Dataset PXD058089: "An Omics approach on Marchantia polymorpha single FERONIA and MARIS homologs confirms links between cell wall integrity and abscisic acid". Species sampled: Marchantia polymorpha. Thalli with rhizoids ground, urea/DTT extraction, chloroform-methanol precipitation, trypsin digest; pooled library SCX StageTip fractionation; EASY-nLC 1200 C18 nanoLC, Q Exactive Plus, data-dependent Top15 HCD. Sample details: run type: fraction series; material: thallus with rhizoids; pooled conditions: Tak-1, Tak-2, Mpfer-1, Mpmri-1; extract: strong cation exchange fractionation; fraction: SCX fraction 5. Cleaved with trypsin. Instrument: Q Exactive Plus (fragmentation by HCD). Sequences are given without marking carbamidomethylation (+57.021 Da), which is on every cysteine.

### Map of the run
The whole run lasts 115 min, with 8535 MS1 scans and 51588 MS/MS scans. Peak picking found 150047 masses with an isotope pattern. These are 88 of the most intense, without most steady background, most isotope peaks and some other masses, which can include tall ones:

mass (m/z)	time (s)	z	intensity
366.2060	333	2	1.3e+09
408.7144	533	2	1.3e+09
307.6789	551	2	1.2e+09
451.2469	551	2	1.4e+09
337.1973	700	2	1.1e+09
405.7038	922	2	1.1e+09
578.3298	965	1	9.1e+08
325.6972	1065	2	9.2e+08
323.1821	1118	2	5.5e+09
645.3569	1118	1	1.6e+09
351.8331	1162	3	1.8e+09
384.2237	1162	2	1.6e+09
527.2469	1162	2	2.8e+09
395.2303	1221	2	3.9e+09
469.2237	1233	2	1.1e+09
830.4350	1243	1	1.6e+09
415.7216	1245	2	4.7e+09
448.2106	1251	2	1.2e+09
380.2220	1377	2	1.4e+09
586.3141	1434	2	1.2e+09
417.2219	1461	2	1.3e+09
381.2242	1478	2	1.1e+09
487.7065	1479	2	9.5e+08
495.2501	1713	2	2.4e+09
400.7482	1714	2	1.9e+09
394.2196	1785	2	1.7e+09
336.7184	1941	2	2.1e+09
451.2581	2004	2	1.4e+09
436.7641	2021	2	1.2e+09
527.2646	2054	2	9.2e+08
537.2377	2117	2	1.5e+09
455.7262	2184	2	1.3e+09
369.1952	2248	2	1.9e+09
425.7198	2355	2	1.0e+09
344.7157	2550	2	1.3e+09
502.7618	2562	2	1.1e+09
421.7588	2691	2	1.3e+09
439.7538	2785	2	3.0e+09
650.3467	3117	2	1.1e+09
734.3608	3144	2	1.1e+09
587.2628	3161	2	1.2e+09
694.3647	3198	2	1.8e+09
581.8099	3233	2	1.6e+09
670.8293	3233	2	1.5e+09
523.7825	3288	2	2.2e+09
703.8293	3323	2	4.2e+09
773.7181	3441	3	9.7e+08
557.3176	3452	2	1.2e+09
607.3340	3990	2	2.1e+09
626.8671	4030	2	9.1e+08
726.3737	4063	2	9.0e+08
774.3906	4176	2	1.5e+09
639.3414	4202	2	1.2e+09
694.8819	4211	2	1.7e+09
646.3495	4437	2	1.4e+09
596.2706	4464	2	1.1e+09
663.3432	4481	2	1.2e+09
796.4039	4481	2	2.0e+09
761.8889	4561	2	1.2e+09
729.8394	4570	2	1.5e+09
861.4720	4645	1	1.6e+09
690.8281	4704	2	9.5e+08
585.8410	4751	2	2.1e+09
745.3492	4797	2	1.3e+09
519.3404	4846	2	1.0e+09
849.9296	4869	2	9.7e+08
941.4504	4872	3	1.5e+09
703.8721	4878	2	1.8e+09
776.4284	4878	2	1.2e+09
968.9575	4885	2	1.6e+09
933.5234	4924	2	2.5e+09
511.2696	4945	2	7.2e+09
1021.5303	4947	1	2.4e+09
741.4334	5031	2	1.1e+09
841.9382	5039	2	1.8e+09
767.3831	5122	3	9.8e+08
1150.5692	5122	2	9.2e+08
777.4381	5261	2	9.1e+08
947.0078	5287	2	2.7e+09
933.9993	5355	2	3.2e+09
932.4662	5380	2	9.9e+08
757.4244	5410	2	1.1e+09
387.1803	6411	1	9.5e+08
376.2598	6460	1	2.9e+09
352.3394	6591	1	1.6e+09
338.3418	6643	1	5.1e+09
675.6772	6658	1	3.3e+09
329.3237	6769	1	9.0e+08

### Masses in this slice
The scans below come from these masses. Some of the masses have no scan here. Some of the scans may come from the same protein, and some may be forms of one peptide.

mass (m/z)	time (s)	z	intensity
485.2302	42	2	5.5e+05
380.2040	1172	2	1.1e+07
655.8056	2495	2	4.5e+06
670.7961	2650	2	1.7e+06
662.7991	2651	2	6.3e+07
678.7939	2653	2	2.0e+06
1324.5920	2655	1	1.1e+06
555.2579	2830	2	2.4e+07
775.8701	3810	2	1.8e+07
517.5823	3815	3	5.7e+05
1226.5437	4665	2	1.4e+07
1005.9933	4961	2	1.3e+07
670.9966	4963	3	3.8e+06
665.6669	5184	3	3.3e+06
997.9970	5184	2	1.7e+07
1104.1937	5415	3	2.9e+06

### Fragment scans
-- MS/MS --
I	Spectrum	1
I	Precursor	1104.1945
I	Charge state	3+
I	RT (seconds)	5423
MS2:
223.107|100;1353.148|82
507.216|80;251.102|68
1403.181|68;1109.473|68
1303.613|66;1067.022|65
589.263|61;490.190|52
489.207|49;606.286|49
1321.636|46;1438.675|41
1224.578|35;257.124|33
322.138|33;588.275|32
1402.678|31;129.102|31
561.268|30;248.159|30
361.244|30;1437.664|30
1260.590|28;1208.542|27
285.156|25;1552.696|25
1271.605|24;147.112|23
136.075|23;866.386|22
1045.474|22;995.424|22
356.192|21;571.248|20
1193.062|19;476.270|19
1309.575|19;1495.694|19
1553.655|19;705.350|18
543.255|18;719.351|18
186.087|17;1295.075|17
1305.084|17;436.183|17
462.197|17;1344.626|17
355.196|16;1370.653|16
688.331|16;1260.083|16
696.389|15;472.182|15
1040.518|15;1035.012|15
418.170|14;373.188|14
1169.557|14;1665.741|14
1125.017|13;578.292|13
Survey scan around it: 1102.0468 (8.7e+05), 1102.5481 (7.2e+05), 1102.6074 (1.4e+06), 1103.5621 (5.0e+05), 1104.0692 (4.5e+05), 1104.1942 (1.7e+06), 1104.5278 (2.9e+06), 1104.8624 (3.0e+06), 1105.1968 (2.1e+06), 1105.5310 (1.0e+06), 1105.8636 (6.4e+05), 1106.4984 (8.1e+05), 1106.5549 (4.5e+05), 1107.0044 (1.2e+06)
Fragment assignments:
147.112,y1
248.159,y2
361.244,y3
476.270,y4
719.351,y6
866.386,y7
995.424,y8
1109.473,y9
1208.542,y10
1309.575,y11
1437.664,y12
1552.696,y13
1665.741,y14
1067.022,y18 2+
1224.578,y21 2+
1260.083,y22 2+
1303.613,y23 2+
1353.148,y24 2+
1402.678,y25 2+
251.102,b2
322.138,b3
436.183,b4
507.216,b5
606.286,b6
705.350,b7
129.102,y1-H2O
1045.474,y9-CH4SO
1271.605,y23-CH4SO 2+
1295.075,y23-NH3 2+
418.170,b4-H2O
489.207,b5-H2O
490.190,b5-NH3
588.275,b6-H2O
589.263,b6-NH3
688.331,b7-NH3
1344.626,b25-H2O 2+
223.107,a2
578.292,a6
186.087,int(AN)
257.124,int(ANA)
285.156,int(NAV)
355.196,int(PEK)
356.192,int(ANAV)
696.389,int(PEKLLD)
136.075,imm. Y
1260.590,y22 2+ iso1
1403.181,y25 2+ iso1
1438.675,y12 iso1
Interpretation: SYANAVVSAAEDPEKLLDQTVNEM(ox)NEDLTK
Confidence: 99%
Protein: Membrane-associated 30 kDa protein, chloroplastic (Mp_5g20680, A0AAF6BKH2)

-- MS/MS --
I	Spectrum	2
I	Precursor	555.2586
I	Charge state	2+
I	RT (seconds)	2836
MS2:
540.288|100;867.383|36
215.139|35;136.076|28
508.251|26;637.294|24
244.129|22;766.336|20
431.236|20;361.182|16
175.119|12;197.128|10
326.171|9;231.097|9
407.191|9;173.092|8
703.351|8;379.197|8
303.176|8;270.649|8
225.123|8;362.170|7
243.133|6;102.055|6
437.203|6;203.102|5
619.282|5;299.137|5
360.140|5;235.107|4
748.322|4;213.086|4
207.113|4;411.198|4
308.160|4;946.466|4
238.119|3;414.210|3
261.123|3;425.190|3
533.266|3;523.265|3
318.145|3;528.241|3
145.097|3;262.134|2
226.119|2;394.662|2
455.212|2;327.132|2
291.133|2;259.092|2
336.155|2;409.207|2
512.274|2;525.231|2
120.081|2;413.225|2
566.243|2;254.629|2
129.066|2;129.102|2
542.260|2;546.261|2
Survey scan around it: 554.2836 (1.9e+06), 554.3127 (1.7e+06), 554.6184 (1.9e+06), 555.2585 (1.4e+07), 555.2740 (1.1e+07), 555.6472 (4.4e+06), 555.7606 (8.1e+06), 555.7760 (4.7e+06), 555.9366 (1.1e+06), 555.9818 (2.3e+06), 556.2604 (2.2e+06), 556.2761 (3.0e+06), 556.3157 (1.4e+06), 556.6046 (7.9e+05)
Fragment assignments:
175.119,y1
361.182,y3
508.251,y4
254.629,y4 2+
637.294,y5
766.336,y6
867.383,y7
243.133,b2
619.282,y5-H2O
748.322,y6-H2O
425.190,y7-H2O 2+
225.123,b2-H2O
326.171,b3-H2O
455.212,b4-H2O
102.055,a1
215.139,a2
360.140,int(TEE)
120.081,imm. F
Interpretation: ELTEEFGER
Confidence: 99%
Protein: chlorophyll(ide) b reductase (Mp_4g15720, A0AAF6BAA3)

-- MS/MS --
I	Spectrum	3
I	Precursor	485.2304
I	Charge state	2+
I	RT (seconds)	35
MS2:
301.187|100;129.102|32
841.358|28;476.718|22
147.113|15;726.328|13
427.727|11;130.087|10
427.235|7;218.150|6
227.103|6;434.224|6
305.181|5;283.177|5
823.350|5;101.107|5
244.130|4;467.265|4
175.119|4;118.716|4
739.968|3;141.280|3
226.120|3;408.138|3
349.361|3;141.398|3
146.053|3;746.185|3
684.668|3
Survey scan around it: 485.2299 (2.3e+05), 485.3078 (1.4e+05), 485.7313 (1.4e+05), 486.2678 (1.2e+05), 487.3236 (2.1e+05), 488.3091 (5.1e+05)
Fragment assignments:
147.113,y1
218.150,y2
305.181,y3
434.224,y4
726.328,y6
841.358,y7
244.130,b2
823.350,b7
129.102,y1-H2O
130.087,y1-NH3
226.120,b2-H2O
227.103,b2-NH3
101.107,a1
476.718,precursor-NH3 2+
408.138,int(DYE)
Interpretation: KDYEESAK
Confidence: 99%
Protein: Membrane-associated 30 kDa protein, chloroplastic (Mp_5g20680, A0AAF6BKH2)

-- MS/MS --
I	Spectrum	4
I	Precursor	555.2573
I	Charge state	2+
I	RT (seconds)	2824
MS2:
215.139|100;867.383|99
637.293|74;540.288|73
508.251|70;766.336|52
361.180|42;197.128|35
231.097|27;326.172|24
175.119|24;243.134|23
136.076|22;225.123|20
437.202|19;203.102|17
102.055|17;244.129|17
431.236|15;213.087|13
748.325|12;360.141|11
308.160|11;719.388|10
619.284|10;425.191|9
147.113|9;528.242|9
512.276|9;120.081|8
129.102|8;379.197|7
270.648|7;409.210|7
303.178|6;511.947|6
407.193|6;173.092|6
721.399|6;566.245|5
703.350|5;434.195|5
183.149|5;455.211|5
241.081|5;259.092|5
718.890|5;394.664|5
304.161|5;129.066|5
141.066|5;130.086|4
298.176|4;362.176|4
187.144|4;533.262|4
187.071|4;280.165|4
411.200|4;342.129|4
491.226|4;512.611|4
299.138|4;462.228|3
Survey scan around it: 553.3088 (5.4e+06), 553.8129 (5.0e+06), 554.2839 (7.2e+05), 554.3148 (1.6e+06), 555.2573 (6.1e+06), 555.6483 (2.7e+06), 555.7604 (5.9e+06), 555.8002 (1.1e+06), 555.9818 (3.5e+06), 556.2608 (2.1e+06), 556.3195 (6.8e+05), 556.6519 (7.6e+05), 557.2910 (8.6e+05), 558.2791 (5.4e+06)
The same precursor as scan 2 and at about the same time. The peaks in common include that scan's b2, y1, y3, y4, y5, y6 and y7.
Fragment assignments:
175.119,y1
304.161,y2
361.180,y3
508.251,y4
637.293,y5
766.336,y6
867.383,y7
434.195,y7 2+
243.134,b2
491.226,y4-NH3
619.284,y5-H2O
748.325,y6-H2O
425.191,y7-H2O 2+
225.123,b2-H2O
326.172,b3-H2O
455.211,b4-H2O
102.055,a1
215.139,a2
187.071,int(GE)
203.102,int(TE-CO)
213.087,int(TE-H2O)
231.097,int(TE)
241.081,int(EE-H2O)
259.092,int(EE)
342.129,int(TEE-H2O)
360.141,int(TEE)
120.081,imm. F
Interpretation: ELTEEFGER
Confidence: 99%
Protein: chlorophyll(ide) b reductase (Mp_4g15720, A0AAF6BAA3)

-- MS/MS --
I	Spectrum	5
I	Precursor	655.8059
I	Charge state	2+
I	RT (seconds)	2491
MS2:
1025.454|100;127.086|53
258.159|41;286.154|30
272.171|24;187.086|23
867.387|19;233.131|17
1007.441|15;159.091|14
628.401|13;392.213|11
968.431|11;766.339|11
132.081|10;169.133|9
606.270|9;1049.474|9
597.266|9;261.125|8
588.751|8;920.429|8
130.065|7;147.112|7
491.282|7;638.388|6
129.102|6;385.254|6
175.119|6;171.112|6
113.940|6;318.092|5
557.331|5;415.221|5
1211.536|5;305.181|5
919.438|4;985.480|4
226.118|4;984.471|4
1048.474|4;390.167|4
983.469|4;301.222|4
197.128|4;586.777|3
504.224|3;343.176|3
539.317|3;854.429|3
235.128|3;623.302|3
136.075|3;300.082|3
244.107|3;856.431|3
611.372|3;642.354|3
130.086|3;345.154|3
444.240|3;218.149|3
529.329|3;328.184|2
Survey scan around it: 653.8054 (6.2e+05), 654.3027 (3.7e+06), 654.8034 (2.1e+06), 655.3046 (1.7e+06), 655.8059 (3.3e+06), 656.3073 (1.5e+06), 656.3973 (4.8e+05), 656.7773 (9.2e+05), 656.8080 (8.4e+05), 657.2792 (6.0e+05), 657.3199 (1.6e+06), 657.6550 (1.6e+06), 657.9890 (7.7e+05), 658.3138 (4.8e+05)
Fragment assignments:
147.112,y1
218.149,y2
305.181,y3
392.213,y4
491.282,y5
766.339,y7
867.387,y8
968.431,y9
1025.454,y10
1211.536,y11
606.270,y11 2+
286.154,b2
343.176,b3
129.102,y1-H2O
130.086,y1-NH3
1007.441,y10-H2O
504.224,y10-H2O 2+
597.266,y11-H2O 2+
258.159,a2
244.107,int(WG)
345.154,int(WGT)
159.091,imm. W
Interpretation: VWGTTCDVSSAK
Confidence: 99%
Protein: chlorophyll(ide) b reductase (Mp_4g15720, A0AAF6BAA3)

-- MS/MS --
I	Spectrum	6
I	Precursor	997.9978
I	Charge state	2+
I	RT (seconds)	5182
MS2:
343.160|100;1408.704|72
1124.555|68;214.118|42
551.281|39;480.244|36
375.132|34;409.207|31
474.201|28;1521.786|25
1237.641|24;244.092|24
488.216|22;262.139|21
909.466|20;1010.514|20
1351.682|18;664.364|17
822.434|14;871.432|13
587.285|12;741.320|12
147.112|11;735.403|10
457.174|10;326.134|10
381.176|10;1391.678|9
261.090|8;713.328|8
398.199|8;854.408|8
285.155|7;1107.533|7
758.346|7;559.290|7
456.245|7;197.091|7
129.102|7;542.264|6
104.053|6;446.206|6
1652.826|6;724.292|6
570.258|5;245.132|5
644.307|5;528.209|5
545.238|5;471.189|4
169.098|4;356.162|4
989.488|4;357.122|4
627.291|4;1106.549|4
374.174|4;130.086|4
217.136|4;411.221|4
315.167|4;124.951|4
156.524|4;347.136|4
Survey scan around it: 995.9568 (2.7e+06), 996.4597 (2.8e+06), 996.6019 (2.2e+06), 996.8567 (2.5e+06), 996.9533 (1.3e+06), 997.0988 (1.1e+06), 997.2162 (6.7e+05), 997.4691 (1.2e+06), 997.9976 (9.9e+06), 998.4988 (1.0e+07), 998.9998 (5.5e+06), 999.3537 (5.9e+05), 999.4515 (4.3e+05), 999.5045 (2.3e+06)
Fragment assignments:
147.112,y1
262.139,y2
409.207,y3
480.244,y4
551.281,y5
664.364,y6
735.403,y7
822.434,y8
909.466,y9
1010.514,y10
1124.555,y11
1237.641,y12
1351.682,y13
1408.704,y14
1521.786,y15
1652.826,y16
214.118,b2
343.160,b3
474.201,b4
587.285,b5
644.307,b6
758.346,b7
871.432,b8
129.102,y1-H2O
130.086,y1-NH3
1106.549,y11-H2O
1107.533,y11-NH3
1391.678,y14-NH3
197.091,b2-NH3
326.134,b3-NH3
457.174,b4-NH3
570.258,b5-NH3
741.320,b7-NH3
854.408,b8-NH3
315.167,a3
446.206,a4
559.290,a5
989.488,precursor-NH3 2+
217.136,int(ML-CO)
244.092,int(NE)
245.132,int(ML)
261.090,int(EM)
285.155,int(LGN)
356.162,int(EML-H2O)
357.122,int(NEM-H2O)
374.174,int(EML)
375.132,int(NEM)
488.216,int(NEML)
104.053,imm. M
Interpretation: VNEMLGNINTSSALAAFDK
Confidence: 99%
Protein: Membrane-associated 30 kDa protein, chloroplastic (Mp_5g20680, A0AAF6BKH2)

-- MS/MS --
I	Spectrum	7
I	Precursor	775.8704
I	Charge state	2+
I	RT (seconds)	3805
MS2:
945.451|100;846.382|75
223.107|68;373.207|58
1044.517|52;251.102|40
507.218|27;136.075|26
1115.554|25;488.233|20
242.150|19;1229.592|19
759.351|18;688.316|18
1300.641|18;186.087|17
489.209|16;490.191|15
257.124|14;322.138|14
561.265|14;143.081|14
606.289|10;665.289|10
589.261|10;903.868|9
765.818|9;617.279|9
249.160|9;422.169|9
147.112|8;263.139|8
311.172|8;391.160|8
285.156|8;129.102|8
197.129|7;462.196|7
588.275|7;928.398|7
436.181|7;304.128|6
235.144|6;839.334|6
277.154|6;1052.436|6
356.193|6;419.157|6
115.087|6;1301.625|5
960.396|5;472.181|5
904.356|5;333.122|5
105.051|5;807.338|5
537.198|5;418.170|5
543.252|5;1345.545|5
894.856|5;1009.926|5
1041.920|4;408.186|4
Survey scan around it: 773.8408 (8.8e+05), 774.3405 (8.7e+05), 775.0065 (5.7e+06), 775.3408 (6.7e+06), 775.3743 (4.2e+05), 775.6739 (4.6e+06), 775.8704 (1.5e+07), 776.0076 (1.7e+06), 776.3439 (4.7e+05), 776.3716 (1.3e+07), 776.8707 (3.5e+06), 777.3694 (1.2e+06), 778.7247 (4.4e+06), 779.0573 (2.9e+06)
Against scan 1, the neutral mass is about 1759.84 Da lighter. Recurring here: scan 1's b2, b3, b4, b5, b6 and y1.
Fragment assignments:
147.112,y1
373.207,y3
488.233,y4
617.279,y5
688.316,y6
759.351,y7
846.382,y8
945.451,y9
1044.517,y10
1115.554,y11
1229.592,y12
1300.641,y13
251.102,b2
322.138,b3
436.181,b4
507.218,b5
606.289,b6
129.102,y1-H2O
304.128,b3-H2O
418.170,b4-H2O
419.157,b4-NH3
489.209,b5-H2O
490.191,b5-NH3
588.275,b6-H2O
589.261,b6-NH3
223.107,a2
408.186,a4
186.087,int(AN)
257.124,int(ANA)
285.156,int(NAV)
356.193,int(ANAV)
136.075,imm. Y
Interpretation: SYANAVVSAAEDPEK
Confidence: 99%
Protein: Membrane-associated 30 kDa protein, chloroplastic (Mp_5g20680, A0AAF6BKH2)
Likely also present: AAVYLEM(ox)GQYENCIKDCDK [z=3] - b2 143.081, b3 242.150, y3 422.169, y4 537.198, y5 665.289

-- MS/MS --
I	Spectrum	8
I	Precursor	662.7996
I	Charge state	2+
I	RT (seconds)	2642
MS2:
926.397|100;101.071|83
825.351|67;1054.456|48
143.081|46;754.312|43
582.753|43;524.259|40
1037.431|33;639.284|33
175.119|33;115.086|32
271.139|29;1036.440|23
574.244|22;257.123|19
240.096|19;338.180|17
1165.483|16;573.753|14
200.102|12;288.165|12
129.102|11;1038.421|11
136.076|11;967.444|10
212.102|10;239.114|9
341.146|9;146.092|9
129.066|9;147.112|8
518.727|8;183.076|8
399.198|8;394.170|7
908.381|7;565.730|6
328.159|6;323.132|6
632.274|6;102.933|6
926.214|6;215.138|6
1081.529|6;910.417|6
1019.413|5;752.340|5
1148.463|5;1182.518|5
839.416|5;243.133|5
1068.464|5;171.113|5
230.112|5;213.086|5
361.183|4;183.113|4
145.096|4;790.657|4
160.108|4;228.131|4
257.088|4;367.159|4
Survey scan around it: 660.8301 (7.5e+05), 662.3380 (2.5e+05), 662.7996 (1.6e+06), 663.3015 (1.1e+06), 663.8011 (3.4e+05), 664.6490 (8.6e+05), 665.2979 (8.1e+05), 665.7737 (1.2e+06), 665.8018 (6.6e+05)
Fragment assignments:
175.119,y1
338.180,y2
524.259,y3
639.284,y4
754.312,y5
825.351,y6
926.397,y7
1054.456,y8
1182.518,y9
143.081,b2
271.139,b3
399.198,b4
908.381,y7-H2O
1036.440,y8-H2O
1037.431,y8-NH3
518.727,y8-H2O 2+
1165.483,y9-NH3
582.753,y9-H2O 2+
115.086,a2
200.102,int(AQ)
212.102,int(QT-H2O)
230.112,int(QT)
257.123,int(QQ)
328.159,int(AQQ)
101.071,imm. Q
136.076,imm. Y
Interpretation: AAQQTADDWYR
Confidence: 99%
Protein: Membrane-associated 30 kDa protein, chloroplastic (Mp_5g20680, A0AAF6BKH2)

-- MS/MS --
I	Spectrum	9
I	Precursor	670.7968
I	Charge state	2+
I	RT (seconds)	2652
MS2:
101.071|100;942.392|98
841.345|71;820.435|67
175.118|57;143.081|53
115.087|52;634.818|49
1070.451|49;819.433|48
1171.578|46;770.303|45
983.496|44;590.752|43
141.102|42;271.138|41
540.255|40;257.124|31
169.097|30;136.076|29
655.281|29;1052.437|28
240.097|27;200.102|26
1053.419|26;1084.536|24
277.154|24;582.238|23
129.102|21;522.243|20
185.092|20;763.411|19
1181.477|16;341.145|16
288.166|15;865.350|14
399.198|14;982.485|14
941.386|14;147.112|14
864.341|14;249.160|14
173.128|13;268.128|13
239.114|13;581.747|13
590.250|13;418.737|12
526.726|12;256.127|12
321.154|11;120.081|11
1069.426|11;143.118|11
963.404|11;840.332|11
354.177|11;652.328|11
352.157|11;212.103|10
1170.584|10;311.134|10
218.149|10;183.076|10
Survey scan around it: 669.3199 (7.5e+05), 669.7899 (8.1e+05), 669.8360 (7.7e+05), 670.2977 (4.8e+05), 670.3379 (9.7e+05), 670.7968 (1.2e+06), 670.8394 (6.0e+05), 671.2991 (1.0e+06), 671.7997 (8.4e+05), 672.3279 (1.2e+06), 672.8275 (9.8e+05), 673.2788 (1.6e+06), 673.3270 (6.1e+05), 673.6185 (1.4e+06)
Relative to scan 8, this peptide measures about 15.99 Da heavier. Shared peaks include scan 8's b2, b3, b4 and y1. Moved by the same mass: scan 8's y3 to 540.255, y4 to 655.281, y5 to 770.303, y6 to 841.345, y7 to 942.392.
Fragment assignments:
175.118,y1
540.255,y3
655.281,y4
770.303,y5
841.345,y6
942.392,y7
1070.451,y8
143.081,b2
271.138,b3
399.198,b4
321.154,y2-NH3
522.243,y3-H2O
1052.437,y8-H2O
1053.419,y8-NH3
526.726,y8-H2O 2+
1181.477,y9-NH3
590.752,y9-H2O 2+
115.087,a2
200.102,int(AQ)
257.124,int(QQ)
101.071,imm. Q
136.076,imm. Y
Interpretation: AAQQTADDW(ox)YR
Confidence: 70%
Protein: Membrane-associated 30 kDa protein, chloroplastic (Mp_5g20680, A0AAF6BKH2), if the peptide is right

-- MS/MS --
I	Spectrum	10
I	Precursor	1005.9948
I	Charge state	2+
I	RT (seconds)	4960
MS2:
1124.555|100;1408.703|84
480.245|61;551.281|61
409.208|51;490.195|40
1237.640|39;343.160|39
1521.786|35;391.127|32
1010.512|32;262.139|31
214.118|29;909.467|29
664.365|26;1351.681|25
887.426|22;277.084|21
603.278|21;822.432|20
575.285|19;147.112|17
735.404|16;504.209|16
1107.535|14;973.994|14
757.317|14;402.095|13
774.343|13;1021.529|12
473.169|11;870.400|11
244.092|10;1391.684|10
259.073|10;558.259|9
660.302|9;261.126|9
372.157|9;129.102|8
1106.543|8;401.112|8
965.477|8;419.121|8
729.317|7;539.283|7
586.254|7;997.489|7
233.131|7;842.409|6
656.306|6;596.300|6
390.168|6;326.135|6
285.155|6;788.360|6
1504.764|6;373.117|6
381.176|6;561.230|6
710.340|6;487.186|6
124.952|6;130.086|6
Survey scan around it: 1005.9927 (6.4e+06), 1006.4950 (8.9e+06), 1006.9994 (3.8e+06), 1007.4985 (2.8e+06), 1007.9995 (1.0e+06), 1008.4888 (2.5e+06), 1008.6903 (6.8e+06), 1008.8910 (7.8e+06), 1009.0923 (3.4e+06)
Relative to scan 6, this peptide measures about 15.99 Da heavier. Recurring here: that scan's y8, y9, y10, y11, y12, y13, y14 and y15. Shifted by that mass: that scan's b4 to 490.195, b5 to 603.278, b6 to 660.302, b7 to 774.343, b8 to 887.426.
Fragment assignments:
147.112,y1
262.139,y2
409.208,y3
480.245,y4
551.281,y5
664.365,y6
735.404,y7
822.432,y8
909.467,y9
1010.512,y10
1124.555,y11
1237.640,y12
1351.681,y13
1408.703,y14
1521.786,y15
214.118,b2
343.160,b3
490.195,b4
603.278,b5
660.302,b6
774.343,b7
887.426,b8
129.102,y1-H2O
130.086,y1-NH3
1106.543,y11-H2O
1107.535,y11-NH3
1391.684,y14-NH3
1504.764,y15-NH3
326.135,b3-NH3
473.169,b4-NH3
539.283,b5-CH4SO
586.254,b5-NH3
596.300,b6-CH4SO
710.340,b7-CH4SO
757.317,b7-NH3
870.400,b8-NH3
575.285,a5
973.994,precursor-CH4SO 2+
233.131,int(M(ox)L-CO)
244.092,int(NE)
259.073,int(EM(ox)-H2O)
261.126,int(M(ox)L)
277.084,int(EM(ox))
285.155,int(LGN)
372.157,int(EM(ox)L-H2O)
373.117,int(NEM(ox)-H2O)
390.168,int(EM(ox)L)
391.127,int(NEM(ox))
504.209,int(NEM(ox)L)
Interpretation: VNEM(ox)LGNINTSSALAAFDK
Confidence: 99%
Protein: Membrane-associated 30 kDa protein, chloroplastic (Mp_5g20680, A0AAF6BKH2)

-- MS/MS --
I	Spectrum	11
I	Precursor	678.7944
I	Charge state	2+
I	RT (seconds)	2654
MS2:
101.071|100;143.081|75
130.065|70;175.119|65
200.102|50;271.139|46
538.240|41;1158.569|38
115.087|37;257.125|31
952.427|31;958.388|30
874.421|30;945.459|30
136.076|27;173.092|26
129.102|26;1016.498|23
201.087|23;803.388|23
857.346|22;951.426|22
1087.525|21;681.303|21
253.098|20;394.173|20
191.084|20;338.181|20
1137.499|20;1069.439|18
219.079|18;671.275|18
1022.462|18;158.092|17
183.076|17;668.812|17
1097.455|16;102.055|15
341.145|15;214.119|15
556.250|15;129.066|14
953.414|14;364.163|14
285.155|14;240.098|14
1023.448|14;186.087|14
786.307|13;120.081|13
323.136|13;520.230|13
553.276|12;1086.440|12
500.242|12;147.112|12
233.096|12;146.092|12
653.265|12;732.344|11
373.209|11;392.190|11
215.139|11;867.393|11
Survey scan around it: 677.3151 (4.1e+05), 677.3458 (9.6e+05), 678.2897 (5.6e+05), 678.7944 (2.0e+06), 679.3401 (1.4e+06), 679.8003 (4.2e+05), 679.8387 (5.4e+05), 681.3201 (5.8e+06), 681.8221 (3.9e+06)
Against scan 8, this peptide measures about 31.99 Da heavier. Shared peaks include that scan's b2, b3, y1 and y2. Moved by the same mass: that scan's y3 to 556.250, y4 to 671.275, y5 to 786.307, y6 to 857.346, y7 to 958.388.
Fragment assignments:
175.119,y1
338.181,y2
556.250,y3
671.275,y4
786.307,y5
857.346,y6
958.388,y7
1086.440,y8
143.081,b2
271.139,b3
500.242,b5
158.092,y1-NH3
538.240,y3-H2O
653.265,y4-H2O
553.276,b6-H2O
115.087,a2
101.071,imm. Q
136.076,imm. Y
Interpretation: AAQQTADDW(diox)YR
Confidence: 90%
Protein: Membrane-associated 30 kDa protein, chloroplastic (Mp_5g20680, A0AAF6BKH2)

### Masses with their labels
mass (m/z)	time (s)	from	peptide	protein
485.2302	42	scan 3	KDYEESAK	Membrane-associated 30 kDa protein, chloroplastic (A0AAF6BKH2)
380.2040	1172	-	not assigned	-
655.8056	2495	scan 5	VWGTTCDVSSAK	chlorophyll(ide) b reductase (A0AAF6BAA3)
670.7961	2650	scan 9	AAQQTADDW(ox)YR (uncertain)	Membrane-associated 30 kDa protein, chloroplastic (A0AAF6BKH2), if the peptide is right
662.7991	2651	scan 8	AAQQTADDWYR	Membrane-associated 30 kDa protein, chloroplastic (A0AAF6BKH2)
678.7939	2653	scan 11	AAQQTADDW(diox)YR	Membrane-associated 30 kDa protein, chloroplastic (A0AAF6BKH2)
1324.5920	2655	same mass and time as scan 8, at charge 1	AAQQTADDWYR	Membrane-associated 30 kDa protein, chloroplastic (A0AAF6BKH2)
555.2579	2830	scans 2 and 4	ELTEEFGER	chlorophyll(ide) b reductase (A0AAF6BAA3)
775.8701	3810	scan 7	SYANAVVSAAEDPEK	Membrane-associated 30 kDa protein, chloroplastic (A0AAF6BKH2)
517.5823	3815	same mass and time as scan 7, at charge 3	SYANAVVSAAEDPEK	Membrane-associated 30 kDa protein, chloroplastic (A0AAF6BKH2)
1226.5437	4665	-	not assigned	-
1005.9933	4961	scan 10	VNEM(ox)LGNINTSSALAAFDK	Membrane-associated 30 kDa protein, chloroplastic (A0AAF6BKH2)
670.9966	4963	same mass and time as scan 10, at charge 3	VNEM(ox)LGNINTSSALAAFDK	Membrane-associated 30 kDa protein, chloroplastic (A0AAF6BKH2)
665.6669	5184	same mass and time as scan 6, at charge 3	VNEMLGNINTSSALAAFDK	Membrane-associated 30 kDa protein, chloroplastic (A0AAF6BKH2)
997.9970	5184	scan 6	VNEMLGNINTSSALAAFDK	Membrane-associated 30 kDa protein, chloroplastic (A0AAF6BKH2)
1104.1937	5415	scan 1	SYANAVVSAAEDPEKLLDQTVNEM(ox)NEDLTK	Membrane-associated 30 kDa protein, chloroplastic (A0AAF6BKH2)

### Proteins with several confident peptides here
- Scans 1, 3, 6, 7, 8, 10 and 11: 5 peptides of Membrane-associated 30 kDa protein, chloroplastic (Mp_5g20680, A0AAF6BKH2). These scans cover residues 113-142, 163-173, 195-202 and 252-270 of its 364 residues. Scan 9 may belong here too.
- Scans 2, 4 and 5: 2 peptides of chlorophyll(ide) b reductase (Mp_4g15720, A0AAF6BAA3). These scans cover residues 138-146 and 148-159 of its 365 residues.